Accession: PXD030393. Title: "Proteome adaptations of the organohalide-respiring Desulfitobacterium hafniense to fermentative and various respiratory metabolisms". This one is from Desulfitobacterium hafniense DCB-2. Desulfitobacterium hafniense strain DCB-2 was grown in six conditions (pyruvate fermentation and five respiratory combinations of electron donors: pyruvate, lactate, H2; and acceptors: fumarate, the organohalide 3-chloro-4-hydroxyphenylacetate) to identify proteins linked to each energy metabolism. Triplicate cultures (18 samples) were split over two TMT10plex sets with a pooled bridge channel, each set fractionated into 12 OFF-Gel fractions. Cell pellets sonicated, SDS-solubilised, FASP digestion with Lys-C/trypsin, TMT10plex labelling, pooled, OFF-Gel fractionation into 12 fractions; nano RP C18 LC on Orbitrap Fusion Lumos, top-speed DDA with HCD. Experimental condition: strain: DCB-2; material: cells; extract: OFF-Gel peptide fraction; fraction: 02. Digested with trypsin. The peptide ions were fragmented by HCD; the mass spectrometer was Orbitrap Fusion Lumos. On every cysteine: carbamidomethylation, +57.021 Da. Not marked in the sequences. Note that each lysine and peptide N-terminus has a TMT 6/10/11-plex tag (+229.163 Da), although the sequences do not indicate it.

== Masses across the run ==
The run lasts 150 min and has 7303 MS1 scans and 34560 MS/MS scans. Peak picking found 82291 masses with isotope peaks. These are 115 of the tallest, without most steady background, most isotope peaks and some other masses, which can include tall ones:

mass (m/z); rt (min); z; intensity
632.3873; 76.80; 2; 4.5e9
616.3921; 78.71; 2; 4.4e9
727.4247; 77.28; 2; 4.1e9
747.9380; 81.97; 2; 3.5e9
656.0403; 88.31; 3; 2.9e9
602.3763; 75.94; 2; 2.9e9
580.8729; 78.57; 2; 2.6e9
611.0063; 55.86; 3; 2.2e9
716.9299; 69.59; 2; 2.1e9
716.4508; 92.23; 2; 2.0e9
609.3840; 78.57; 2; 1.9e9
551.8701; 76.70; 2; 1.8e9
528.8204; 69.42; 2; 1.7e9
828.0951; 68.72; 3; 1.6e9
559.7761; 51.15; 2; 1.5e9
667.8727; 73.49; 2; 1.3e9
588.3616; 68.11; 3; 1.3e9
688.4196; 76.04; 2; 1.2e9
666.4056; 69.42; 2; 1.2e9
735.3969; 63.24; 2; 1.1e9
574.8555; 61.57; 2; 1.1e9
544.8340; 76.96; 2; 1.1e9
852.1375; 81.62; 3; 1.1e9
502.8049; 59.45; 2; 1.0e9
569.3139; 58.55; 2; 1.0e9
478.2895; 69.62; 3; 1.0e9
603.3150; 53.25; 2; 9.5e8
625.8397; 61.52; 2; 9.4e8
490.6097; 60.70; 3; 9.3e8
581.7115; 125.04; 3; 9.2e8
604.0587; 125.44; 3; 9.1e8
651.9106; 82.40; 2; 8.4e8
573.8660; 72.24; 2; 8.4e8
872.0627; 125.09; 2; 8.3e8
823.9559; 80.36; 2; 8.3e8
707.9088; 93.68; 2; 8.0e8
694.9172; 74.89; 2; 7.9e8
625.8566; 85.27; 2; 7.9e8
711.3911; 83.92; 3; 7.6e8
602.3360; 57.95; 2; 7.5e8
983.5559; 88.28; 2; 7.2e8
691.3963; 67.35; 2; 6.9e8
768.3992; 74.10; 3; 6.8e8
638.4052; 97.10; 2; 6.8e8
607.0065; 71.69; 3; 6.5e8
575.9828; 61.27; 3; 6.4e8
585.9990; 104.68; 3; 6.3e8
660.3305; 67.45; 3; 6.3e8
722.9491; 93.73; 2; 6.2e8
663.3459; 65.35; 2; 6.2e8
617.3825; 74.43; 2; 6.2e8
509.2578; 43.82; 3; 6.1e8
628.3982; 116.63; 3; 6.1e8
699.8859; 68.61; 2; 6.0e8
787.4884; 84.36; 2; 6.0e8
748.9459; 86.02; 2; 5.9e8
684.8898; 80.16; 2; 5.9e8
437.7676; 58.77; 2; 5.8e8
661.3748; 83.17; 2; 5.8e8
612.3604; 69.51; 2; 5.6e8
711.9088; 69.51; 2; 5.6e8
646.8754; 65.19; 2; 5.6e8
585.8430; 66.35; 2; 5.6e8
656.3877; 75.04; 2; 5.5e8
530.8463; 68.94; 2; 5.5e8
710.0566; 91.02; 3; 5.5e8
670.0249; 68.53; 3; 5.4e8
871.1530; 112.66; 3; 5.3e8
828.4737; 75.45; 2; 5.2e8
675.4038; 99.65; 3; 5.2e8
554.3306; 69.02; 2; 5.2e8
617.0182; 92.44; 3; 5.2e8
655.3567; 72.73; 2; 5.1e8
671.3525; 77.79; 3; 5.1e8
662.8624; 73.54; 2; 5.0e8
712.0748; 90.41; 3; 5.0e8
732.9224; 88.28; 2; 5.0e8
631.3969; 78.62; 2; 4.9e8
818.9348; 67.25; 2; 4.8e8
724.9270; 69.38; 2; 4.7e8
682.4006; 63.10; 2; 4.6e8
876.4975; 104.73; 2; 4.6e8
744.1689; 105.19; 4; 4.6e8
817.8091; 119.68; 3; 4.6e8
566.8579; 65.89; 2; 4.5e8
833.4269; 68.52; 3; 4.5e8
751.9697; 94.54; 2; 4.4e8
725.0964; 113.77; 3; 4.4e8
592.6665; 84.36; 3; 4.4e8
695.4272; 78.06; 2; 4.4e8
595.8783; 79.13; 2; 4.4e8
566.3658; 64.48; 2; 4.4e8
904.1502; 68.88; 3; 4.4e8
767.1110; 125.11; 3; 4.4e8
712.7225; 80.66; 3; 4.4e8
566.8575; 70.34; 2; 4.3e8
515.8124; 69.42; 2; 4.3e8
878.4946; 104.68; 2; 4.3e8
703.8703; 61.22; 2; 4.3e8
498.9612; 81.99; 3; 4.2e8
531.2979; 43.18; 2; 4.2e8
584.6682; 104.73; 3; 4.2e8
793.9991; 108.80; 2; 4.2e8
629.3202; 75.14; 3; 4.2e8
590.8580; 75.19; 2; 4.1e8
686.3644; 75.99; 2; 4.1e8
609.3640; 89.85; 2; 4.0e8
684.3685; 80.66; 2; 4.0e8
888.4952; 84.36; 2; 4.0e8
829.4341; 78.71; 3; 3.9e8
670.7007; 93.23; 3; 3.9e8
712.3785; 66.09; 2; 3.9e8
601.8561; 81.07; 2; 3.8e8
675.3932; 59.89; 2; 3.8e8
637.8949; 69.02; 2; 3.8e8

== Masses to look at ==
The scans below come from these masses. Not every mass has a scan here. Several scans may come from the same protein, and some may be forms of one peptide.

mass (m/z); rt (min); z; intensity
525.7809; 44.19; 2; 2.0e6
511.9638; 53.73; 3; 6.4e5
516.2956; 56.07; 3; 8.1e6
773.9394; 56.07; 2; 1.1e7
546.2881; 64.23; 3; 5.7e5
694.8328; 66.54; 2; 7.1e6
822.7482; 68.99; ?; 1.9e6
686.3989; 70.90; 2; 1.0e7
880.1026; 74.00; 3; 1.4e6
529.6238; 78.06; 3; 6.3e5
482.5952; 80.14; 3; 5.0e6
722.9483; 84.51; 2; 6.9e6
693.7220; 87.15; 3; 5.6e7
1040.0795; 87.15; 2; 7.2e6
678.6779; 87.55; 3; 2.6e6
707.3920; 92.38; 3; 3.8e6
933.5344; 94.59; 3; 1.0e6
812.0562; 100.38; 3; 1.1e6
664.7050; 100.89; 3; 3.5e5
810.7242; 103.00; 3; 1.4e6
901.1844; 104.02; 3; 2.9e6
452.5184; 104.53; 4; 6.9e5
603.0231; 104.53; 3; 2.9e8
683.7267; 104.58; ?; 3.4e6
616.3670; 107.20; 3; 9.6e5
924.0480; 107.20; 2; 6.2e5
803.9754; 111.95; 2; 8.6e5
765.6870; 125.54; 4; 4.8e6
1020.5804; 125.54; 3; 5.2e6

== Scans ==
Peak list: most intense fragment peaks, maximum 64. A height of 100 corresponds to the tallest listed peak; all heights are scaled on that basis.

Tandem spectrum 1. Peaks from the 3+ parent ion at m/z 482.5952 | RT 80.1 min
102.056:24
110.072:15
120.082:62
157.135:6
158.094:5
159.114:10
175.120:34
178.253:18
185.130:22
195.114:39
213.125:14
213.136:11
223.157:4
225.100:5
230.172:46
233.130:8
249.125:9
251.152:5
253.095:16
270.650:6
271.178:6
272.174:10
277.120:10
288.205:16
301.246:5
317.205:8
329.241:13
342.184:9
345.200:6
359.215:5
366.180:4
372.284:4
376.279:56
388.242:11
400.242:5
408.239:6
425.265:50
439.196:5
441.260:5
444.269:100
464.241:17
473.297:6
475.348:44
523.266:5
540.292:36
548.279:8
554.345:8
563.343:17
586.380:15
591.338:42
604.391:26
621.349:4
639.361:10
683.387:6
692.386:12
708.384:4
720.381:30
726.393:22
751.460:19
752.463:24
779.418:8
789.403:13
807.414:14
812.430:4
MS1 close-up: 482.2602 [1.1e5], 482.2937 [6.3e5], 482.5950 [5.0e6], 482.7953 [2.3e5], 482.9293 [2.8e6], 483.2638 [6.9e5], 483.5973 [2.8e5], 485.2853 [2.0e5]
Labelled peaks:
y1: 175.120
y2: 288.205
y3: 425.265
y3^2+: 213.136
y4: 540.292
y4^2+: 270.650
y5: 639.361
y6: 726.393
b1: 329.241
b2: 444.269
b3: 591.338
b4: 720.381
b5: 807.414
y1-NH3: 158.094
y2-NH3: 271.178
y3-NH3: 408.239
y4-NH3: 523.266
y5-H2O: 621.349
y6-H2O: 708.384
b5-H2O: 789.403
a1: 301.246
a3: 563.343
a4: 692.386
a5: 779.418
HL-CO internal: 223.157
DH-CO internal: 225.100
FE-CO internal: 249.125
HL internal: 251.152
DH internal: 253.095
FE internal: 277.120
DHL internal: 366.180
SVDH internal: 439.196
E immonium: 102.056
H immonium: 110.072
F immonium: 120.082
tag ion: 230.172
Best candidate: VDFESVDHLR
P(correct): 99%
Runners-up: none in contention
Protein: Oxidoreductase domain protein (Dhaf_2064, B8FRW3)

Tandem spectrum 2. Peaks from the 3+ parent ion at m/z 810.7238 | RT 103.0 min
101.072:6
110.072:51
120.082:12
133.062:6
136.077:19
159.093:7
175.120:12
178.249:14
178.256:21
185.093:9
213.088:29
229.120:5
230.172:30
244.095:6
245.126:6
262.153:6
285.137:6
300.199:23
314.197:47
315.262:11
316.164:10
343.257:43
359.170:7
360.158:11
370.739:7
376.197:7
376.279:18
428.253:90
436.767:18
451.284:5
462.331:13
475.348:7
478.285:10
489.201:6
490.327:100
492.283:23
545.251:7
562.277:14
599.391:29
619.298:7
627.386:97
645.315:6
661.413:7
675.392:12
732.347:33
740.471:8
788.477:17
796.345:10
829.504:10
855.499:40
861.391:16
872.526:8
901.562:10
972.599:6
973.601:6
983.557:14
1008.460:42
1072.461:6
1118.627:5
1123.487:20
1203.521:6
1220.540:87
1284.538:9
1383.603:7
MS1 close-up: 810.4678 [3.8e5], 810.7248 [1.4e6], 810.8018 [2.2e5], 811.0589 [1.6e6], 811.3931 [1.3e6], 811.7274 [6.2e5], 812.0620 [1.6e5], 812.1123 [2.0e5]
Labelled peaks:
y1: 175.120
y2: 262.153
y3: 376.197
y4: 562.277
y6: 796.345
y8: 1072.461
y10: 1284.538
b1: 343.257
b2: 490.327
b3: 627.386
b3^2+: 314.197
b4: 740.471
b4^2+: 370.739
b5: 855.499
b5^2+: 428.253
b6: 983.557
b6^2+: 492.283
y2-NH3: 245.126
y3-NH3: 359.170
y4-NH3: 545.251
y5-CH4SO: 645.315
y6-CH4SO: 732.347
y7-CH4SO: 861.391
y8-CH4SO: 1008.460
y9-CH4SO: 1123.487
y10-CH4SO: 1220.540
y11-CH4SO: 1383.603
a1: 315.262
a2: 462.331
a3: 599.391
PD-CO internal: 185.093
PD internal: 213.088
ID internal: 229.120
DQ internal: 244.095
FH internal: 285.137
PDF internal: 360.158
PDFE internal: 489.201
Q immonium: 101.072
H immonium: 110.072
F immonium: 120.082
Y immonium: 136.077
W immonium: 159.093
tag ion: 230.172
Best candidate: LFHIDQYPDFESM(ox)WNSR
P(correct): 99%
Runners-up: none in contention
Protein: Radical SAM domain protein (Dhaf_4182, B8FTU8)

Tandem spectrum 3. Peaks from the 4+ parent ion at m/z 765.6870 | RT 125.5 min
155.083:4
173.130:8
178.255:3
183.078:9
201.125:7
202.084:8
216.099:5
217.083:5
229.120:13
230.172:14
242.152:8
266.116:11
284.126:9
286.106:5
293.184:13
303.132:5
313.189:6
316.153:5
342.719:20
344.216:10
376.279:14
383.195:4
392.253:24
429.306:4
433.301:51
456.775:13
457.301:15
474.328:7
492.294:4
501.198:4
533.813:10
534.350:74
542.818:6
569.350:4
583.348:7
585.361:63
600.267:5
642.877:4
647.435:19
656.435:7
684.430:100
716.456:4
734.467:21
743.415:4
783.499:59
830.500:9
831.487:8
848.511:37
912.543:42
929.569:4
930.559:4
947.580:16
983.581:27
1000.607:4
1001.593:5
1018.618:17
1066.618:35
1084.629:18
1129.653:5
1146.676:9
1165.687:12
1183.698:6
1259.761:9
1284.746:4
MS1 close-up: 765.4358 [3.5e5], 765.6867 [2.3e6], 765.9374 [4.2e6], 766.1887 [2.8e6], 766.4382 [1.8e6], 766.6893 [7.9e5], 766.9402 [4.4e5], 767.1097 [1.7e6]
Labelled peaks:
y1: 376.279
y2: 433.301
y3: 534.350
y4: 647.435
y5: 734.467
y6: 848.511
y7: 947.580
y8: 1018.618
y9: 1146.676
y10: 1259.761
b1: 344.216
b2: 457.301
b3: 585.361
b4: 684.430
b5: 783.499
b6: 912.543
b7: 983.581
b8: 1084.629
b9: 1183.698
b10: 1284.746
y5-H2O: 716.456
y6-H2O: 830.500
y6-NH3: 831.487
y7-H2O: 929.569
y7-NH3: 930.559
y8-H2O: 1000.607
y8-NH3: 1001.593
y9-NH3: 1129.653
b8-H2O: 1066.618
b9-H2O: 1165.687
a2: 429.306
a4: 656.435
TV-CO internal: 173.130
TV internal: 201.125
NS internal: 202.084
TN internal: 216.099
SE internal: 217.083
VE internal: 229.120
IQ internal: 242.152
TNS internal: 303.132
LQA internal: 313.189
SEV internal: 316.153
tag ion: 230.172
Best candidate: NIQVVEATVTNSSEVLQAVNSLTGK
P(correct): 99%
Runners-up: none in contention
Protein: ABC transporter substrate-binding protein (Dhaf_4553, B8FWQ6)

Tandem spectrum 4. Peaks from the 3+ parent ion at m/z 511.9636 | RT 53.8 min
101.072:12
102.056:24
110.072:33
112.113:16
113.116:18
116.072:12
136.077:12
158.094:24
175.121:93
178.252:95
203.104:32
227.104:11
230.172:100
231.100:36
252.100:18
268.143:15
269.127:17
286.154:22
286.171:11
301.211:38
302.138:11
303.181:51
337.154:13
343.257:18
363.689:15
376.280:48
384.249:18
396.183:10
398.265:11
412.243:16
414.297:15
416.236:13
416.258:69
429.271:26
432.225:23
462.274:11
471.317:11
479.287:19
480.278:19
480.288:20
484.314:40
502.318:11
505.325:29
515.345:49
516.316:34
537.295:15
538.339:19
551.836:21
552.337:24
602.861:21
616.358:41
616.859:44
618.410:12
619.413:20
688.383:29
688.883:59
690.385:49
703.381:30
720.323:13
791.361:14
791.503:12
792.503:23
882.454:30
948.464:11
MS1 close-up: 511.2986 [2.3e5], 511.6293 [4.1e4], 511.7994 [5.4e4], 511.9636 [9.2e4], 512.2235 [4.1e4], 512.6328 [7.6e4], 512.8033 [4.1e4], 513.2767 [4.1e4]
Labelled peaks:
y1: 175.121
y2: 303.181
y3: 432.225
y6: 703.381
b3^2+: 416.258
b5^2+: 516.316
b6^2+: 551.836
b7^2+: 616.358
y1-NH3: 158.094
y2-NH3: 286.154
Q immonium: 101.072
E immonium: 102.056
tag ion: 230.172
b6^2+ 13C: 552.337
b7^2+ 13C: 616.859
Best candidate: KEDLSAEQR
P(correct): 98%
Runners-up: none in contention
Protein: histidine kinase (Dhaf_1741, B8FPX3)

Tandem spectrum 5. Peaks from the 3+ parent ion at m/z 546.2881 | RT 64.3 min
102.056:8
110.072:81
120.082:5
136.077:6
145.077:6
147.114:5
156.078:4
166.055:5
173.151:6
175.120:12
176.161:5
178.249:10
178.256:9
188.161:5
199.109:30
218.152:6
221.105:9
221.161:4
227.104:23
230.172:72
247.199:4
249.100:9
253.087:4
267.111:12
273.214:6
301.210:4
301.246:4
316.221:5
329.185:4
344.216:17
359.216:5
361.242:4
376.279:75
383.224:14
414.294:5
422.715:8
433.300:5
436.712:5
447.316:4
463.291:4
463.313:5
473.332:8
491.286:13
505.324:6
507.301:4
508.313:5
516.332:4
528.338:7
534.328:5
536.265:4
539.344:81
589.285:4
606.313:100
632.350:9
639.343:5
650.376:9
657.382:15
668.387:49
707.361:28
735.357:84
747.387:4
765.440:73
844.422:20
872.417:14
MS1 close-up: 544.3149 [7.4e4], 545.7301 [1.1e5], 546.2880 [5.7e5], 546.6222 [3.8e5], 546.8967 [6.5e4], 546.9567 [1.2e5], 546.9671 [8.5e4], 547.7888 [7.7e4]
Labelled peaks:
y1: 376.279
y2: 539.344
y3: 668.387
y4: 765.440
y4^2+: 383.224
b1: 344.216
b2: 491.286
b3: 606.313
b4: 735.357
b5: 872.417
b5^2+: 436.712
y3-H2O: 650.376
b3-NH3: 589.285
a1: 316.221
a2: 463.291
a4: 707.361
a5: 844.422
PE-CO internal: 199.109
PE internal: 227.104
EH-H2O internal: 249.100
EH internal: 267.111
E immonium: 102.056
H immonium: 110.072
F immonium: 120.082
Y immonium: 136.077
tag ion: 230.172
Best candidate: NFDEHPEYK
P(correct): 99%
Runners-up: none in contention
Protein: ATPase (Dhaf_0055, B8FY19)

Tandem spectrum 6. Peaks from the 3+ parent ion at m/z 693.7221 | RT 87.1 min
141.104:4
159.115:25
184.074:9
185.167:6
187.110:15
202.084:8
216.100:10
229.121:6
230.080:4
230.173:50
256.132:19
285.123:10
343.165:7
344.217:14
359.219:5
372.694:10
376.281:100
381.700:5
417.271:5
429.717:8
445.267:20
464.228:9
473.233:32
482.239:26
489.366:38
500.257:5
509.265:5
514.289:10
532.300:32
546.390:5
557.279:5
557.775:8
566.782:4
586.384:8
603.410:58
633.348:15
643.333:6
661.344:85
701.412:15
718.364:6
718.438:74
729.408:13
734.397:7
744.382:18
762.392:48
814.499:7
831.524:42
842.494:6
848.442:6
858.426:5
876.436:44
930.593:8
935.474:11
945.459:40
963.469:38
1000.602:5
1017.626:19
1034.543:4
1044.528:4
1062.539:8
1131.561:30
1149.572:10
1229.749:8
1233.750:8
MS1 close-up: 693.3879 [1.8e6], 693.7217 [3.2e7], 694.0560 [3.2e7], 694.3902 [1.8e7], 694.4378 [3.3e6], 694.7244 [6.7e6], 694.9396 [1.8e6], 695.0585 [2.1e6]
Labelled peaks:
y1: 376.281
y2: 489.366
y3: 603.410
y4: 718.438
y5: 831.524
y6: 930.593
y7: 1017.626
b1: 344.217
b2: 445.267
b3: 532.300
b4: 661.344
b5: 762.392
b6: 876.436
b7: 963.469
b8: 1062.539
b9: 1149.572
y3-NH3: 586.384
y4-NH3: 701.412
y5-NH3: 814.499
y7-NH3: 1000.602
b3-H2O: 514.289
b4-H2O: 643.333
b5-H2O: 744.382
b6-H2O: 858.426
b7-H2O: 945.459
b8-H2O: 1044.528
b9-H2O: 1131.561
a2: 417.271
a4: 633.348
a5: 734.397
a6: 848.442
a7: 935.474
a8: 1034.543
SV-CO internal: 159.115
NS-H2O internal: 184.074
SV internal: 187.110
NS internal: 202.084
TN internal: 216.100
ID internal: 229.121
DN internal: 230.080
IDN internal: 343.165
tag ion: 230.173
Best candidate: NTSETNSVSVIDNLK
P(correct): 99%
Runners-up: none in contention
Protein: ABC transporter substrate-binding protein (Dhaf_4553, B8FWQ6)

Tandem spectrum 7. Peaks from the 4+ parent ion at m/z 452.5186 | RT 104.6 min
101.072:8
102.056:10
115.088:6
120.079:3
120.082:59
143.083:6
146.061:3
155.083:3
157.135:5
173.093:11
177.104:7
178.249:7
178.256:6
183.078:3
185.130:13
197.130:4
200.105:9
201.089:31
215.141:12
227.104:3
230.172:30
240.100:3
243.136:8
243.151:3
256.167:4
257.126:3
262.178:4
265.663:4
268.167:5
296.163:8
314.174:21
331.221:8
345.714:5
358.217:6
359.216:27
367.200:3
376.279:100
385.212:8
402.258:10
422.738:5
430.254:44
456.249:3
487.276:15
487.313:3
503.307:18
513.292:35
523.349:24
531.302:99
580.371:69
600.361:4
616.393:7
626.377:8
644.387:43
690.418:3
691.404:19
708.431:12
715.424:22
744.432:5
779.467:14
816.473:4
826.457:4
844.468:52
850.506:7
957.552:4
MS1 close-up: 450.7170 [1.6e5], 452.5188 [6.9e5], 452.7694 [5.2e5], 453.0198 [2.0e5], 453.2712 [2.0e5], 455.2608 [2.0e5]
Labelled peaks:
y1: 376.279
y2: 523.349
y2^2+: 262.178
y3: 580.371
y4: 708.431
y5: 779.467
y6: 850.506
b1: 359.216
b2: 430.254
b3: 531.302
b4: 644.387
b5: 715.424
b6: 844.468
b7: 957.552
y4-H2O: 690.418
y4-NH3: 691.404
b3-H2O: 513.292
b4-H2O: 626.377
b6-H2O: 826.457
a1: 331.221
a2: 402.258
a3: 503.307
a4: 616.393
a6: 816.473
AA-CO internal: 115.088
AA internal: 143.083
AT-H2O internal: 155.083
IA-CO internal: 157.135
AT internal: 173.093
AE-H2O internal: 183.078
IA internal: 185.130
TI-H2O internal: 197.130
AQ internal: 200.105
AE internal: 201.089
TI internal: 215.141
EL internal: 243.136
LAA internal: 256.167
AQG internal: 257.126
IAE-H2O internal: 296.163
IAE internal: 314.174
AELA internal: 385.212
Q immonium: 101.072
E immonium: 102.056
F immonium: 120.082
tag ion: 230.172
Best candidate: EATIAELAAQGFK
P(correct): 99%
Runners-up: none in contention
Protein: ABC transporter substrate-binding protein (Dhaf_4553, B8FWQ6)

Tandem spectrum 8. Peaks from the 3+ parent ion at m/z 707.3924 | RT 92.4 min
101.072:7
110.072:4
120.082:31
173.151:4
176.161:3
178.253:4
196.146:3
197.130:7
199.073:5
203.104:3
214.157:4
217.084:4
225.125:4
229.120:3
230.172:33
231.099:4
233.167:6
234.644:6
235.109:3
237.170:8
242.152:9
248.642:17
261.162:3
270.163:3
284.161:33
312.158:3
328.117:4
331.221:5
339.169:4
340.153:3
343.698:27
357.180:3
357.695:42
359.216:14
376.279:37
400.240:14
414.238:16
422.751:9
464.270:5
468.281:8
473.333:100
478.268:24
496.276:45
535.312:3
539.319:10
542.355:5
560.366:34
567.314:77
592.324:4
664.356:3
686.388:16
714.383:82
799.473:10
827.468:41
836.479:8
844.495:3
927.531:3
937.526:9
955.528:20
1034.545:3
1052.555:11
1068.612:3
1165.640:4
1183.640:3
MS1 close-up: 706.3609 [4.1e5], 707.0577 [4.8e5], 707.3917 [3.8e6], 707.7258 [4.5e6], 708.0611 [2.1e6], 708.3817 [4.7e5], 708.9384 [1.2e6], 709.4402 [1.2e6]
Labelled peaks:
y1: 376.279
y2: 473.333
y2^2+: 237.170
y3: 560.366
y5: 836.479
y6: 937.526
y7: 1052.555
y8: 1165.640
b1: 359.216
b2: 496.276
b2^2+: 248.642
b3: 567.314
b3^2+: 284.161
b4: 714.383
b4^2+: 357.695
b5: 827.468
b5^2+: 414.238
b6: 955.528
b6^2+: 478.268
b7: 1068.612
b8: 1183.640
b8^2+: 592.324
y3-H2O: 542.355
y7-H2O: 1034.545
a1: 331.221
a2: 468.281
a3: 539.319
a4: 686.388
a5: 799.473
a6: 927.531
DT-H2O internal: 199.073
TE-CO internal: 203.104
IQ-CO internal: 214.157
DT internal: 217.084
ID internal: 229.120
TE internal: 231.099
FI-CO internal: 233.167
FS internal: 235.109
IQ internal: 242.152
FI internal: 261.162
QID internal: 357.180
Q immonium: 101.072
H immonium: 110.072
F immonium: 120.082
tag ion: 230.172
Best candidate: EHAFIQIDTEFSPK
P(correct): 99%
Runners-up: none in contention
Protein: Radical SAM domain protein (Dhaf_4182, B8FTU8)

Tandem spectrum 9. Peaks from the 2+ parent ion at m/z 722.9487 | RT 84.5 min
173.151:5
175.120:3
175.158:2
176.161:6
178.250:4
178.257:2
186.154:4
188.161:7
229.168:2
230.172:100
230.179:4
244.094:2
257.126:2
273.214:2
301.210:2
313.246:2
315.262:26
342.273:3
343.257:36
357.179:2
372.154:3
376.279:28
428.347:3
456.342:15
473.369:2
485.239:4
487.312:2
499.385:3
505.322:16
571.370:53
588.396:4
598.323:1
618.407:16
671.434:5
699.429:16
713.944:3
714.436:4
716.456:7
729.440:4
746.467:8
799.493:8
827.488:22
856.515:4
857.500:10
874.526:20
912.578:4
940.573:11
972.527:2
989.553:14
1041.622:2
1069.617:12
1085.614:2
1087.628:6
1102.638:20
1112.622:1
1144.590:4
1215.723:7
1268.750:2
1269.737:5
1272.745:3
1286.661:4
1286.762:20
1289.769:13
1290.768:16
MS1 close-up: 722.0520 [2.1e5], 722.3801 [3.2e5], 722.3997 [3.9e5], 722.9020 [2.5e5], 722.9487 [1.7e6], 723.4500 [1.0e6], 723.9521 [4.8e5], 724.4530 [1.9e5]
Labelled peaks:
y1: 376.279
y2: 505.322
y3: 618.407
y4: 746.467
y5: 874.526
y6: 989.553
y7: 1102.638
b1: 343.257
b2: 456.342
b3: 571.370
b4: 699.429
b5: 827.488
b6: 940.573
b7: 1069.617
y2-H2O: 487.312
y4-NH3: 729.440
y5-H2O: 856.515
y5-NH3: 857.500
y6-NH3: 972.527
y7-NH3: 1085.614
a1: 315.262
a2: 428.347
a4: 671.434
a5: 799.493
a6: 912.578
a7: 1041.622
parent-H2O^2+: 713.944
parent-NH3^2+: 714.436
DQ internal: 244.094
QQ internal: 257.126
LDQ internal: 357.179
DQQ internal: 372.154
LDQQ internal: 485.239
tag ion: 230.172
Best candidate: ILDQQLEK
P(correct): 99%
Runners-up: none in contention
Protein: Carbamoyltransferase (Dhaf_3636, B8FQW6)

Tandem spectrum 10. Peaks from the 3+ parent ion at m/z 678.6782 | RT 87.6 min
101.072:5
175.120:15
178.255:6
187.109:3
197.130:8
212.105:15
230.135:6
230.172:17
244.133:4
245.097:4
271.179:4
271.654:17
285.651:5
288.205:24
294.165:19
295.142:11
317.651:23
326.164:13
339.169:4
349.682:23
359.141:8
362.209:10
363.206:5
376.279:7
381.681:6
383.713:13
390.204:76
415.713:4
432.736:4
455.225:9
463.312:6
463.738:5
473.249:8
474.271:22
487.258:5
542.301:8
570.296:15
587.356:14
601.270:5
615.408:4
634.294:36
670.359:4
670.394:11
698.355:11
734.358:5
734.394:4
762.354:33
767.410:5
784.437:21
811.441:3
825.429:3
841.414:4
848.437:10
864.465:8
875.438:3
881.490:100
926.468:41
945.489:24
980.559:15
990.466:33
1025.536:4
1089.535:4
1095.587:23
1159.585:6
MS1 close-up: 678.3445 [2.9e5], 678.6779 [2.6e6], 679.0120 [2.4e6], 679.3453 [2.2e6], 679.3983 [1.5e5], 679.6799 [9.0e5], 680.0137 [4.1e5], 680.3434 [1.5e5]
Labelled peaks:
y1: 175.120
y2: 288.205
y4: 474.271
y5: 587.356
y6: 734.394
y7: 848.437
y8: 945.489
y8^2+: 473.249
y10: 1159.585
b1: 390.204
b2: 487.258
b3: 634.294
b4: 762.354
b5: 875.438
b6: 990.466
b7: 1089.535
y2-NH3: 271.179
y6-CH4SO: 670.394
y7-CH4SO: 784.437
y7-H2O^2+: 415.713
y8-CH4SO: 881.490
y9-CH4SO: 980.559
y10-CH4SO: 1095.587
b3-CH4SO: 570.296
b4-CH4SO: 698.355
b5-CH4SO: 811.441
b6-CH4SO: 926.468
b7-CH4SO: 1025.536
a1: 362.209
a4: 734.358
PNM(ox) internal: 359.141
PM(ox)QID internal: 601.270
Q immonium: 101.072
tag ion: 230.172
Best candidate: CPM(ox)QIDVPNM(ox)IGELR
P(correct): 99%
Runners-up: none in contention
Protein: 4Fe-4S ferredoxin-type domain-containing protein (Dhaf_2910, B8FYL0)

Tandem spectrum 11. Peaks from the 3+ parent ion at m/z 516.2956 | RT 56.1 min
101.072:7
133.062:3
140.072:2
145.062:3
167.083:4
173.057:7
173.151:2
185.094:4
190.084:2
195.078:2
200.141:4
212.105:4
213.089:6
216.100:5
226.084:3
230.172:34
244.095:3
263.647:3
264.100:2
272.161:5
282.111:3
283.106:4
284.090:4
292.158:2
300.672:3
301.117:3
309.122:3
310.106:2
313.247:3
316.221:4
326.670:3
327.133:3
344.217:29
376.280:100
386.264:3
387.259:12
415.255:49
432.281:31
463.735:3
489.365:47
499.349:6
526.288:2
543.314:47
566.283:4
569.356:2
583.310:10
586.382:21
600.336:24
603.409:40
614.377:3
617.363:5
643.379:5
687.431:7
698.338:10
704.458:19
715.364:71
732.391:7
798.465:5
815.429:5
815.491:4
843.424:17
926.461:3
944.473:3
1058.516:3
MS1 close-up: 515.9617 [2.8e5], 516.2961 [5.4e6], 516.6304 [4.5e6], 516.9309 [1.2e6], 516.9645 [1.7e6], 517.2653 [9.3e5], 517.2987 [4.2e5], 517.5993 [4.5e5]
Labelled peaks:
y1: 376.280
y2: 489.365
y3: 603.409
y4: 704.458
b1: 344.217
b2: 415.255
b3: 543.314
b4: 600.336
b5: 715.364
b6: 843.424
b7: 944.473
b8: 1058.516
y3-NH3: 586.382
y4-NH3: 687.431
y5-NH3: 815.491
b3-NH3: 526.288
b4-NH3: 583.310
b5-NH3: 698.338
b7-H2O: 926.461
a1: 316.221
a2: 387.259
a6: 815.429
GD-CO internal: 145.062
GD internal: 173.057
TN internal: 216.100
DQ internal: 244.095
QGD internal: 301.117
Q immonium: 101.072
tag ion: 230.172
Best candidate: NAQGDQTNLK
P(correct): 99%
Runners-up: none in contention
Protein: ABC transporter substrate-binding protein (Dhaf_4553, B8FWQ6)

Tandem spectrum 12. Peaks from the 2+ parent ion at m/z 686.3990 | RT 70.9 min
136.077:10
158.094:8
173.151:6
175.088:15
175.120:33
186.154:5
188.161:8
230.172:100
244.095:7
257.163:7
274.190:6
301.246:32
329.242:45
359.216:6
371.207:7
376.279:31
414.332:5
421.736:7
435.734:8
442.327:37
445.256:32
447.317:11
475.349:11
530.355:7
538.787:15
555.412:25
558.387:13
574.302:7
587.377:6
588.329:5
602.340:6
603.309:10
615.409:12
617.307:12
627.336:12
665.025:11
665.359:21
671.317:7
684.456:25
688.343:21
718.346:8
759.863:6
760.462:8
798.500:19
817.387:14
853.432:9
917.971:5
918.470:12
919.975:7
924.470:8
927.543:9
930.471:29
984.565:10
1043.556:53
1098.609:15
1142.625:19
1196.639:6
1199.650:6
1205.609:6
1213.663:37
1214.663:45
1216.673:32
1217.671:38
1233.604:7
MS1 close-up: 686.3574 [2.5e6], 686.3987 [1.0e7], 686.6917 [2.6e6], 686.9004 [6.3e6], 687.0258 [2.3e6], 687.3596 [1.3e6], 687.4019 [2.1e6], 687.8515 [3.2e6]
Labelled peaks:
y1: 175.120
y2: 274.190
y4: 445.256
y5: 574.302
y6: 688.343
y7: 817.387
y8: 930.471
y9: 1043.556
b1: 329.242
b2: 442.327
b3: 555.412
b4: 684.456
b5: 798.500
b6: 927.543
b7: 984.565
b8: 1098.609
y1-NH3: 158.094
y2-NH3: 257.163
y3-NH3: 371.207
y6-NH3: 671.317
a1: 301.246
a2: 414.332
EN internal: 244.095
tag ion: 230.172
Best candidate: VIIENEGNVR
P(correct): 99%
Runners-up: none in contention
Protein: 4Fe-4S ferredoxin-type domain-containing protein (Dhaf_2910, B8FYL0)

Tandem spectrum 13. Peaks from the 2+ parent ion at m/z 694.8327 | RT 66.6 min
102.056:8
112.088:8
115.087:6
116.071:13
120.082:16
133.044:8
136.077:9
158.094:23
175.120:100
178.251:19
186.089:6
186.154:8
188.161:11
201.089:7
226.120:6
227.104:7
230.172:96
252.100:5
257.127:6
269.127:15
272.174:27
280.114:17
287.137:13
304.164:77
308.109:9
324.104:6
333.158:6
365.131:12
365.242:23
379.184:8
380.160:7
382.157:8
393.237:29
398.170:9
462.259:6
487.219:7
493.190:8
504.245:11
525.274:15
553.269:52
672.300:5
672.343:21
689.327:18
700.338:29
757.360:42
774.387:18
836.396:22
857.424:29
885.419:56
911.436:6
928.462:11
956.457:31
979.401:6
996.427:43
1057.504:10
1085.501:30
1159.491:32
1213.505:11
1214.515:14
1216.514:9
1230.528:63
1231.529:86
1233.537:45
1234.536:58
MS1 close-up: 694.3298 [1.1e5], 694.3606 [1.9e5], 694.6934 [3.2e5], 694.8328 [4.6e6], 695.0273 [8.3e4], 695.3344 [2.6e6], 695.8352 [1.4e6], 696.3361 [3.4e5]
Labelled peaks:
y1: 175.120
y2: 304.164
y4: 504.245
y6: 689.327
y7: 836.396
y8: 996.427
b1: 393.237
b2: 553.269
b3: 700.338
b4: 757.360
b5: 885.419
b6: 956.457
b7: 1085.501
y1-NH3: 158.094
y2-NH3: 287.137
y4-NH3: 487.219
y6-NH3: 672.300
y8-NH3: 979.401
a1: 365.242
a2: 525.274
a3: 672.343
a5: 857.424
a6: 928.462
a7: 1057.504
GQ internal: 186.089
AE internal: 201.089
GQA internal: 257.127
CF-CO internal: 280.114
CF internal: 308.109
FGQ internal: 333.158
CFG internal: 365.131
CFGQ internal: 493.190
E immonium: 102.056
R-NH3 immonium: 112.088
F immonium: 120.082
C(cam) immonium: 133.044
Y immonium: 136.077
tag ion: 230.172
Best candidate: YCFGQAEER
P(correct): 99%
Runners-up: none in contention
Protein: Radical SAM domain protein (Dhaf_4182, B8FTU8)

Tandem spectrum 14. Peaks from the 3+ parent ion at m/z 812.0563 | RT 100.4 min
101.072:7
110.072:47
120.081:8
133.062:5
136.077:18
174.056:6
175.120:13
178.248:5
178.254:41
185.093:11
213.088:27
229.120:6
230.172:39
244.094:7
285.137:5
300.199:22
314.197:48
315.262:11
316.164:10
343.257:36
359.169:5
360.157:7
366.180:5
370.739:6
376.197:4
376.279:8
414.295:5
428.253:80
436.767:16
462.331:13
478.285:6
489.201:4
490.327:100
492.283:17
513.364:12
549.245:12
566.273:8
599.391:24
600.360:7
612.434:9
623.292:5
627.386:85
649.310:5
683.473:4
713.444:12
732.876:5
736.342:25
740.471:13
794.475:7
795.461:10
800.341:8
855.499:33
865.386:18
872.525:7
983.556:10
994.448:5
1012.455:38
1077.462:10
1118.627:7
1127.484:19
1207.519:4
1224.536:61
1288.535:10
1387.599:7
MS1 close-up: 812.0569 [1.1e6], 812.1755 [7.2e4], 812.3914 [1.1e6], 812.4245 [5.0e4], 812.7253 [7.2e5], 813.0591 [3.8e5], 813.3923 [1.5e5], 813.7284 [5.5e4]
Relative to scan 2, this peptide measures about 4.00 Da heavier. Shared peaks include that scan's b4, b4^2+, b5, b5^2+, b6, b6^2+, y1 and y3. Moved by the same mass: scan 2's y4 to 566.273, y6 to 800.341, y10 to 1288.535.
Labelled peaks:
y1: 175.120
y3: 376.197
y4: 566.273
y6: 800.341
y10: 1288.535
b1: 343.257
b2: 490.327
b3: 627.386
b3^2+: 314.197
b4: 740.471
b4^2+: 370.739
b5: 855.499
b5^2+: 428.253
b6: 983.556
b6^2+: 492.283
y3-NH3: 359.169
y4-NH3: 549.245
y5-CH4SO: 649.310
y6-CH4SO: 736.342
y7-CH4SO: 865.386
y8-CH4SO: 1012.455
y9-CH4SO: 1127.484
y10-CH4SO: 1224.536
y11-CH4SO: 1387.599
a1: 315.262
a2: 462.331
a3: 599.391
PD-CO internal: 185.093
PD internal: 213.088
ID internal: 229.120
DQ internal: 244.094
FH internal: 285.137
PDF internal: 360.157
HID internal: 366.180
PDFE internal: 489.201
Q immonium: 101.072
H immonium: 110.072
F immonium: 120.081
Y immonium: 136.077
tag ion: 230.172
Best candidate: LFHIDQYPDFESM(ox)W(kyn)NSR
P(correct): 90%
Runners-up: none in contention
Protein: Radical SAM domain protein (Dhaf_4182, B8FTU8)

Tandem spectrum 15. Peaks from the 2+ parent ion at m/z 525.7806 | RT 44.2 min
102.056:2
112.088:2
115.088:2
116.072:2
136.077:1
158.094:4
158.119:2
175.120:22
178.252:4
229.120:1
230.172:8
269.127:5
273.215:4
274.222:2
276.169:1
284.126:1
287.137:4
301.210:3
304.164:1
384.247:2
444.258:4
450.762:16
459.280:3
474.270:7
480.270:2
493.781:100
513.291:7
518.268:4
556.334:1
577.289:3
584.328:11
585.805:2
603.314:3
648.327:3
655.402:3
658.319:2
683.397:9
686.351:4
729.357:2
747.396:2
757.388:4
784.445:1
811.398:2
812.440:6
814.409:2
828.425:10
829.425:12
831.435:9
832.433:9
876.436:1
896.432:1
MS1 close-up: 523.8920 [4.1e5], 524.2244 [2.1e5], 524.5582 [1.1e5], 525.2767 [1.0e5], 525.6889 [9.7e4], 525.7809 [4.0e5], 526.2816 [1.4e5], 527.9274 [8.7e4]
Labelled peaks:
y1: 175.120
y2: 304.164
y4: 474.270
y5: 603.314
b1: 301.210
b3: 577.289
b4: 648.327
b5: 747.396
b6: 876.436
y1-NH3: 158.094
y2-NH3: 287.137
y6-CH4SO: 686.351
b2-CH4SO: 384.247
b3-CH4SO: 513.291
b4-CH4SO: 584.328
b5-CH4SO: 683.397
b6-CH4SO: 812.440
a1: 273.215
parent-CH4SO^2+: 493.781
E immonium: 102.056
R-NH3 immonium: 112.088
tag ion: 230.172
Best candidate: AM(ox)EAVER
P(correct): 99%
Runners-up: none in contention
Protein: 4Fe-4S ferredoxin-type domain-containing protein (Dhaf_2910, B8FYL0)

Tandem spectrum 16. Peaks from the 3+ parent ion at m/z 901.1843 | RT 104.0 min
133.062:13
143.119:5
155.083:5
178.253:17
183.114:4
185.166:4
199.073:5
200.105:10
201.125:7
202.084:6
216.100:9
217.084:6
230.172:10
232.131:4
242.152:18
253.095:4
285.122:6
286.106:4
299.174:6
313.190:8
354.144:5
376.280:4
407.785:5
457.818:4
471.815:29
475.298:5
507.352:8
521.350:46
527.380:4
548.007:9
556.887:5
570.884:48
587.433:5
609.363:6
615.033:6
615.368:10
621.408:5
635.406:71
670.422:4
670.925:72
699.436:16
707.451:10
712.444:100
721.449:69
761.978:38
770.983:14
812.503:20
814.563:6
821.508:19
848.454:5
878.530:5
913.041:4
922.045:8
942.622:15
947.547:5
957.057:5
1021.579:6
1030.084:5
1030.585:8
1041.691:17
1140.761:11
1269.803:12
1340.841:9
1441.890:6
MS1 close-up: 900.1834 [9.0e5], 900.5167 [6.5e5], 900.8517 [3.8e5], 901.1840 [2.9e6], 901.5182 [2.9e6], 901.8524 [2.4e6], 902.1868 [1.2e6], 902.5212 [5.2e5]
Labelled peaks:
y1: 133.062
y2: 232.131
b1: 587.433
b3: 814.563
b3^2+: 407.785
b4: 942.622
b4^2+: 471.815
b5: 1041.691
b5^2+: 521.350
b6: 1140.761
b6^2+: 570.884
b7: 1269.803
b7^2+: 635.406
b8: 1340.841
b8^2+: 670.925
b9: 1441.890
b9^2+: 721.449
b10^2+: 770.983
b11^2+: 821.508
b12^2+: 878.530
b13^2+: 922.045
b15^2+: 1030.084
b9-H2O^2+: 712.444
b10-H2O^2+: 761.978
b11-H2O^2+: 812.503
b13-H2O^2+: 913.041
b14-NH3^2+: 957.057
b15-NH3^2+: 1021.579
TV-H2O internal: 183.114
SE-H2O internal: 199.073
QA internal: 200.105
TV internal: 201.125
NS internal: 202.084
TN internal: 216.100
SE internal: 217.084
IQ internal: 242.152
QAV internal: 299.174
LQA internal: 313.190
tag ion: 230.172
b15^2+ 13C: 1030.585
Best candidate: KNIQVVEATVTNSSEVLQAVN
P(correct): 99%
Runners-up: none in contention
Protein: ABC transporter substrate-binding protein (Dhaf_4553, B8FWQ6)

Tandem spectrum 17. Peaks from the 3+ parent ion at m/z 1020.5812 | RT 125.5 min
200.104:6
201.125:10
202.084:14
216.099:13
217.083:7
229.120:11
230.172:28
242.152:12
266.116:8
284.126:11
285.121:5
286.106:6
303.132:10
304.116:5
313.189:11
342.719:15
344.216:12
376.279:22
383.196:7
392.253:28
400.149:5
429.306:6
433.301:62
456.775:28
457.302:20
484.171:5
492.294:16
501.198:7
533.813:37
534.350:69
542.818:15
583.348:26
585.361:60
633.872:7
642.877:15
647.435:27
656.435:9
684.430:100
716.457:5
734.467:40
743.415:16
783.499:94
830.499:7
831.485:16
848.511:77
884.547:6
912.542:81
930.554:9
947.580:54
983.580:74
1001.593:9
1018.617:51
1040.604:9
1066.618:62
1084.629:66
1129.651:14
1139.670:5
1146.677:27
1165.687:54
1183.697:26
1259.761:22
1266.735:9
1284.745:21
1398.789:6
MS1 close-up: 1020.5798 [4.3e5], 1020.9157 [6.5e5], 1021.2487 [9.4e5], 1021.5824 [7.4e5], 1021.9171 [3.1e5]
The same neutral mass as scan 3, in a different charge state and at about the same time. The peaks in common include scan 3's y3, y4, y5, y6, y7, y8, y9 and y10.
Labelled peaks:
y1: 376.279
y2: 433.301
y3: 534.350
y4: 647.435
y5: 734.467
y6: 848.511
y7: 947.580
y8: 1018.617
y9: 1146.677
y10: 1259.761
b1: 344.216
b2: 457.302
b3: 585.361
b4: 684.430
b5: 783.499
b6: 912.542
b7: 983.580
b8: 1084.629
b9: 1183.697
b10: 1284.745
b11: 1398.789
y5-H2O: 716.457
y6-H2O: 830.499
y6-NH3: 831.485
y7-NH3: 930.554
y8-NH3: 1001.593
y9-NH3: 1129.651
b8-H2O: 1066.618
b9-H2O: 1165.687
b10-H2O: 1266.735
a2: 429.306
a4: 656.435
a6: 884.547
QA internal: 200.104
TV internal: 201.125
NS internal: 202.084
TN internal: 216.099
SE internal: 217.083
VE internal: 229.120
IQ internal: 242.152
TNS-H2O internal: 285.121
SSE-H2O internal: 286.106
TNS internal: 303.132
SSE internal: 304.116
LQA internal: 313.189
tag ion: 230.172
Best candidate: NIQVVEATVTNSSEVLQAVNSLTGK
P(correct): 99%
Runners-up: none in contention
Protein: ABC transporter substrate-binding protein (Dhaf_4553, B8FWQ6)

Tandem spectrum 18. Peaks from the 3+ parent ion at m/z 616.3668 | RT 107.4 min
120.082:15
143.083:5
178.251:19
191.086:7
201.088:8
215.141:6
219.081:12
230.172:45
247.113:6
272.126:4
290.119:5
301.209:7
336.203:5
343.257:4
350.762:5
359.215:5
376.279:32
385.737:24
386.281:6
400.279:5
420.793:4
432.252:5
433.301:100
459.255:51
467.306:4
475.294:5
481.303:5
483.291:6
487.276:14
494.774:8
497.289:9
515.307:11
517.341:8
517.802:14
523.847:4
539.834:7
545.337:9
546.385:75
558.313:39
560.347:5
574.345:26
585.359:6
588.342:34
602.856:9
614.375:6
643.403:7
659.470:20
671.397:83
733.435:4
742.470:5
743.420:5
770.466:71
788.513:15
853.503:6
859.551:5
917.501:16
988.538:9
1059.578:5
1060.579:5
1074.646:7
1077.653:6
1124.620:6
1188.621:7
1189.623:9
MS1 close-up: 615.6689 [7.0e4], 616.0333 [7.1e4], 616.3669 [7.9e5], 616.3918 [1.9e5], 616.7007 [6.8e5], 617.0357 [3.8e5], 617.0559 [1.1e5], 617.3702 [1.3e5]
Labelled peaks:
y1: 376.279
y2: 433.301
y3: 546.385
y4: 659.470
y5: 788.513
y6: 859.551
y12^3+: 497.289
b2: 487.276
b3: 558.313
b4: 671.397
b5: 770.466
b6: 917.501
b7: 988.538
b8: 1059.578
b9: 1188.621
b6-CH4SO: 853.503
b9-CH4SO: 1124.620
a4: 643.403
a5: 742.470
AA internal: 143.083
M(ox)A-CO internal: 191.086
EA internal: 201.088
M(ox)A internal: 219.081
VM(ox) internal: 247.113
AAE internal: 272.126
M(ox)AA internal: 290.119
tag ion: 230.172
b8 13C: 1060.579
b9 13C: 1189.623
Best candidate: QEALVM(ox)AAEIIGK
P(correct): 98%
Runners-up: none in contention
Protein: 4Fe-4S ferredoxin-type domain-containing protein (Dhaf_2910, B8FYL0)

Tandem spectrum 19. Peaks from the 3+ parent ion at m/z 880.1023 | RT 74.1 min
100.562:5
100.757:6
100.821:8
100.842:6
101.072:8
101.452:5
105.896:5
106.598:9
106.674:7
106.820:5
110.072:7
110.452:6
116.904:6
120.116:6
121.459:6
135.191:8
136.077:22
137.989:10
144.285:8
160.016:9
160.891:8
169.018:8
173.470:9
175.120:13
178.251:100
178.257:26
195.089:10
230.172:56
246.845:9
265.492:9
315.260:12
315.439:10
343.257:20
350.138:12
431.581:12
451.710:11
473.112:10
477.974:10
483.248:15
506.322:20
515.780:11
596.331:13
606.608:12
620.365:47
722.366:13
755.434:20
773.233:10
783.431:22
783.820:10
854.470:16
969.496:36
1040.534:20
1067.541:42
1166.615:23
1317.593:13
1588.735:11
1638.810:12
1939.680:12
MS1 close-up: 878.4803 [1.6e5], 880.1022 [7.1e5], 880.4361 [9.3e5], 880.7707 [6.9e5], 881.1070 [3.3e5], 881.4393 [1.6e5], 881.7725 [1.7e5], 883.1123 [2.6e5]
Labelled peaks:
y1: 175.120
y4: 483.248
y5: 596.331
y10: 1067.541
y11: 1166.615
b1: 343.257
b2: 506.322
b3: 620.365
b4: 783.431
b5: 854.470
b6: 969.496
b7: 1040.534
a1: 315.260
a4: 755.434
YAD internal: 350.138
Q immonium: 101.072
H immonium: 110.072
Y immonium: 136.077
tag ion: 230.172
Best candidate: IYNYADASDETVGSAQQIHGNR
P(correct): 99%
Runners-up: none in contention
Protein: Uncharacterized protein (Dhaf_3208, B8G1H5)

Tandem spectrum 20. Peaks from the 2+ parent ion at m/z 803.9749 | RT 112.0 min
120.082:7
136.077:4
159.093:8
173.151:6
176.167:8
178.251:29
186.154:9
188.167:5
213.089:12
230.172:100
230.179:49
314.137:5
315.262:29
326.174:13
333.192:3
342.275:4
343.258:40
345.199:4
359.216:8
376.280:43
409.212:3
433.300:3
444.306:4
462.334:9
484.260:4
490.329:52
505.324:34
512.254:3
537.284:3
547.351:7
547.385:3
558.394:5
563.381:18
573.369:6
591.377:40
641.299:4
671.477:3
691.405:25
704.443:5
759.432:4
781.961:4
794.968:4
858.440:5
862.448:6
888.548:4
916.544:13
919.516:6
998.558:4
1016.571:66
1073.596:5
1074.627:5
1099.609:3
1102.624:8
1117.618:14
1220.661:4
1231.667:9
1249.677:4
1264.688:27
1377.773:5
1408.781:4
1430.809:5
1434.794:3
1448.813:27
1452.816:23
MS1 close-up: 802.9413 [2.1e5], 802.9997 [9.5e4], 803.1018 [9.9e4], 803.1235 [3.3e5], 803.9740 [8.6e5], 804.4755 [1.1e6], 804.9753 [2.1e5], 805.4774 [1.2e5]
Labelled peaks:
y1: 376.280
y2: 505.324
y3: 691.405
y5: 919.516
y6: 1016.571
y7: 1117.618
y8: 1264.688
b1: 343.258
b2: 490.329
b3: 591.377
b6: 916.544
b7: 1102.624
b8: 1231.667
y6-H2O: 998.558
y7-H2O: 1099.609
b3-H2O: 573.369
a1: 315.262
a2: 462.334
a3: 563.381
a6: 888.548
a7: 1074.627
parent-H2O^2+: 794.968
PD internal: 213.089
TPD internal: 314.137
PDL internal: 326.174
PDLW internal: 512.254
PDLWE internal: 641.299
F immonium: 120.082
W immonium: 159.093
tag ion: 230.172
Best candidate: IFTPDLWEK
P(correct): 99%
Runners-up: none in contention
Protein: Phosphoribosylformylglycinamidine cyclo-ligase (purM, B8FP03)

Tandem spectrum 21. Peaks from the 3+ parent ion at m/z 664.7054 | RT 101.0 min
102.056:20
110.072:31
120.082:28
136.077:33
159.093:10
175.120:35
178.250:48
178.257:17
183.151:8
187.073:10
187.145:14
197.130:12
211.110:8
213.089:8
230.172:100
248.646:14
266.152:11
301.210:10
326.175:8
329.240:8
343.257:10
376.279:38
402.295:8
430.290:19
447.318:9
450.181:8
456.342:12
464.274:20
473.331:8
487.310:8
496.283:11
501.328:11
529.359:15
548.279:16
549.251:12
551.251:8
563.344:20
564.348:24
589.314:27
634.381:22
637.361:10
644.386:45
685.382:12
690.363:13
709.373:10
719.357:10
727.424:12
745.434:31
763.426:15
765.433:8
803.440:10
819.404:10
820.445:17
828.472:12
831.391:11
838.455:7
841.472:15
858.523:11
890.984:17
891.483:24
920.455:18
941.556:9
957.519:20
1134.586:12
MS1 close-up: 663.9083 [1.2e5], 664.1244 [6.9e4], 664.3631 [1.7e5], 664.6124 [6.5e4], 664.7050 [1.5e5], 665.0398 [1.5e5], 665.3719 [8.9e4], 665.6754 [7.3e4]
Labelled peaks:
y1: 175.120
y5: 589.314
y6: 690.363
y7: 819.404
y8: 920.455
y10: 1134.586
y15^2+: 838.455
b2: 430.290
b3: 529.359
b4: 644.386
b5: 745.434
b6: 858.523
b5-H2O: 727.424
b7-H2O: 941.556
a2: 402.295
E immonium: 102.056
Y immonium: 136.077
tag ion: 230.172
Best candidate: SIVDTITLTETPGPYR
P(correct): 99%
Runners-up: none in contention
Protein: Uncharacterized protein (Dhaf_3208, B8G1H5)

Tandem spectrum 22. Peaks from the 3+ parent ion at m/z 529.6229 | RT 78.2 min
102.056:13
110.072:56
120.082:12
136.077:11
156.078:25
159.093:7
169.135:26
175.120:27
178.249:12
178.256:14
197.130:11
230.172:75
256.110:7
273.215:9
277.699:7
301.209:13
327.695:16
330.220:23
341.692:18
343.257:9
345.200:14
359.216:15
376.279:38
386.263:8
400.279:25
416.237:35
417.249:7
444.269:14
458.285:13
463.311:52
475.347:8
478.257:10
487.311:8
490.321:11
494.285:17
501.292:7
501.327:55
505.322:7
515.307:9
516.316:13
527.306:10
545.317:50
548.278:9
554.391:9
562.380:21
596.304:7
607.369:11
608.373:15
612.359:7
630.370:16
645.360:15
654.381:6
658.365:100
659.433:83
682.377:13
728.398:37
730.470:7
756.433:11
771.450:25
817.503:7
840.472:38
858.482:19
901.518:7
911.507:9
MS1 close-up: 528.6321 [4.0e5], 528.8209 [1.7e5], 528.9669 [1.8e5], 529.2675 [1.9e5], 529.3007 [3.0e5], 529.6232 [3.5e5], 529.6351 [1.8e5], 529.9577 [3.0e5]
Labelled peaks:
y1: 175.120
y3: 417.249
y4: 516.316
y5: 645.360
b1: 345.200
b2: 444.269
b3: 545.317
b4: 682.377
b4^2+: 341.692
y6-CH4SO: 728.398
b3-H2O: 527.306
a4: 654.381
E immonium: 102.056
H immonium: 110.072
tag ion: 230.172
Best candidate: DVTHLM(ox)EVIER
P(correct): 99%
Runners-up: none in contention
Protein: PAS modulated sigma54 specific transcriptional regulator, Fis family (Dhaf_1727, B8FPV9)

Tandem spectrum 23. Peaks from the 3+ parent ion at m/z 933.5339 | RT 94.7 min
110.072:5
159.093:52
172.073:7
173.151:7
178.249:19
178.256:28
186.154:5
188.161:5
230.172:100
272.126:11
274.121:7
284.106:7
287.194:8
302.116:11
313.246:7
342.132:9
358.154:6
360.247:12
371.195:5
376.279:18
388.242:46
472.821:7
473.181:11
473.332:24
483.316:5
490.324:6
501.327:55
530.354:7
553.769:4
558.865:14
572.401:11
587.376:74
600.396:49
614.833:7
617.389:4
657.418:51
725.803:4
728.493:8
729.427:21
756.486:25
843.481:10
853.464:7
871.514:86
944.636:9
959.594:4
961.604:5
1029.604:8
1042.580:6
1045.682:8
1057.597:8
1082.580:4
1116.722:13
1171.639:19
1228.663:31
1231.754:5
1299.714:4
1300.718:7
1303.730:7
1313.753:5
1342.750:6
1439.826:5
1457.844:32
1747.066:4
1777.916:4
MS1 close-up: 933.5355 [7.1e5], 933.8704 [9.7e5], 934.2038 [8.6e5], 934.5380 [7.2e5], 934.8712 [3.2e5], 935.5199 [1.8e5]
Labelled peaks: -
Best candidate: none found

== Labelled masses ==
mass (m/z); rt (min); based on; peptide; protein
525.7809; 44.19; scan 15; AM(ox)EAVER; 4Fe-4S ferredoxin-type domain-containing protein (B8FYL0)
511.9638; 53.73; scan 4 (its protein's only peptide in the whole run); KEDLSAEQR; histidine kinase (B8FPX3) (rests on one peptide)
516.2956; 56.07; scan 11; NAQGDQTNLK; ABC transporter substrate-binding protein (B8FWQ6)
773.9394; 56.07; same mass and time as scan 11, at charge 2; NAQGDQTNLK; ABC transporter substrate-binding protein (B8FWQ6)
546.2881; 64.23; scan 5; NFDEHPEYK; ATPase (B8FY19)
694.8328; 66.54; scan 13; YCFGQAEER; Radical SAM domain protein (B8FTU8)
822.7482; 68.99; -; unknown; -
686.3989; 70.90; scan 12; VIIENEGNVR; 4Fe-4S ferredoxin-type domain-containing protein (B8FYL0)
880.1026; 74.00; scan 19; IYNYADASDETVGSAQQIHGNR; Uncharacterized protein (B8G1H5)
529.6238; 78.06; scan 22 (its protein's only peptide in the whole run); DVTHLM(ox)EVIER; PAS modulated sigma54 specific transcriptional regulator, Fis family (B8FPV9) (rests on one peptide)
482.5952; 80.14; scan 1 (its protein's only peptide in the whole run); VDFESVDHLR; Oxidoreductase domain protein (B8FRW3) (rests on one peptide)
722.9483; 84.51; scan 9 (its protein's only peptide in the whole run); ILDQQLEK; Carbamoyltransferase (B8FQW6) (rests on one peptide)
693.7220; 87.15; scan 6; NTSETNSVSVIDNLK; ABC transporter substrate-binding protein (B8FWQ6)
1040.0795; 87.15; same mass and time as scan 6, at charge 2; NTSETNSVSVIDNLK; ABC transporter substrate-binding protein (B8FWQ6)
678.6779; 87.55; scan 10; CPM(ox)QIDVPNM(ox)IGELR; 4Fe-4S ferredoxin-type domain-containing protein (B8FYL0)
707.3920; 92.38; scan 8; EHAFIQIDTEFSPK; Radical SAM domain protein (B8FTU8)
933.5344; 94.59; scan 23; unknown; -
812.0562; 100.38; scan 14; LFHIDQYPDFESM(ox)W(kyn)NSR; Radical SAM domain protein (B8FTU8)
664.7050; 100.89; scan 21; SIVDTITLTETPGPYR; Uncharacterized protein (B8G1H5)
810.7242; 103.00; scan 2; LFHIDQYPDFESM(ox)WNSR; Radical SAM domain protein (B8FTU8)
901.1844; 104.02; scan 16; KNIQVVEATVTNSSEVLQAVN; ABC transporter substrate-binding protein (B8FWQ6)
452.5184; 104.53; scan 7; EATIAELAAQGFK; ABC transporter substrate-binding protein (B8FWQ6)
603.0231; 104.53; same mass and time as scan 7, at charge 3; EATIAELAAQGFK; ABC transporter substrate-binding protein (B8FWQ6)
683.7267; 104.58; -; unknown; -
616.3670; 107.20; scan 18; QEALVM(ox)AAEIIGK; 4Fe-4S ferredoxin-type domain-containing protein (B8FYL0)
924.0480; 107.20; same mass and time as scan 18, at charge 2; QEALVM(ox)AAEIIGK; 4Fe-4S ferredoxin-type domain-containing protein (B8FYL0)
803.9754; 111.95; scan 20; IFTPDLWEK; purM
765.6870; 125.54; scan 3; NIQVVEATVTNSSEVLQAVNSLTGK; ABC transporter substrate-binding protein (B8FWQ6)
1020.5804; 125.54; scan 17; NIQVVEATVTNSSEVLQAVNSLTGK; ABC transporter substrate-binding protein (B8FWQ6)

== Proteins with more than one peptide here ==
- Scans 2, 8, 13 and 14: 3 peptides of Radical SAM domain protein (Dhaf_4182, B8FTU8). These scans cover residues 242-250, 302-318 and 351-364 of its 367 residues.
- Scans 3, 6, 7, 11, 16 and 17: 5 peptides of ABC transporter substrate-binding protein (Dhaf_4553, B8FWQ6). These scans cover residues 52-64, 75-84, 173-187 and 193-218 of its 329 residues.
- Scans 10, 12, 15 and 18: 4 peptides of 4Fe-4S ferredoxin-type domain-containing protein (Dhaf_2910, B8FYL0). These scans cover residues 71-77, 89-101, 213-222 and 376-390 of its 400 residues.
- Scans 19 and 21: 2 peptides of Uncharacterized protein (Dhaf_3208, B8G1H5). These scans cover residues 55-76 and 171-186 of its 264 residues.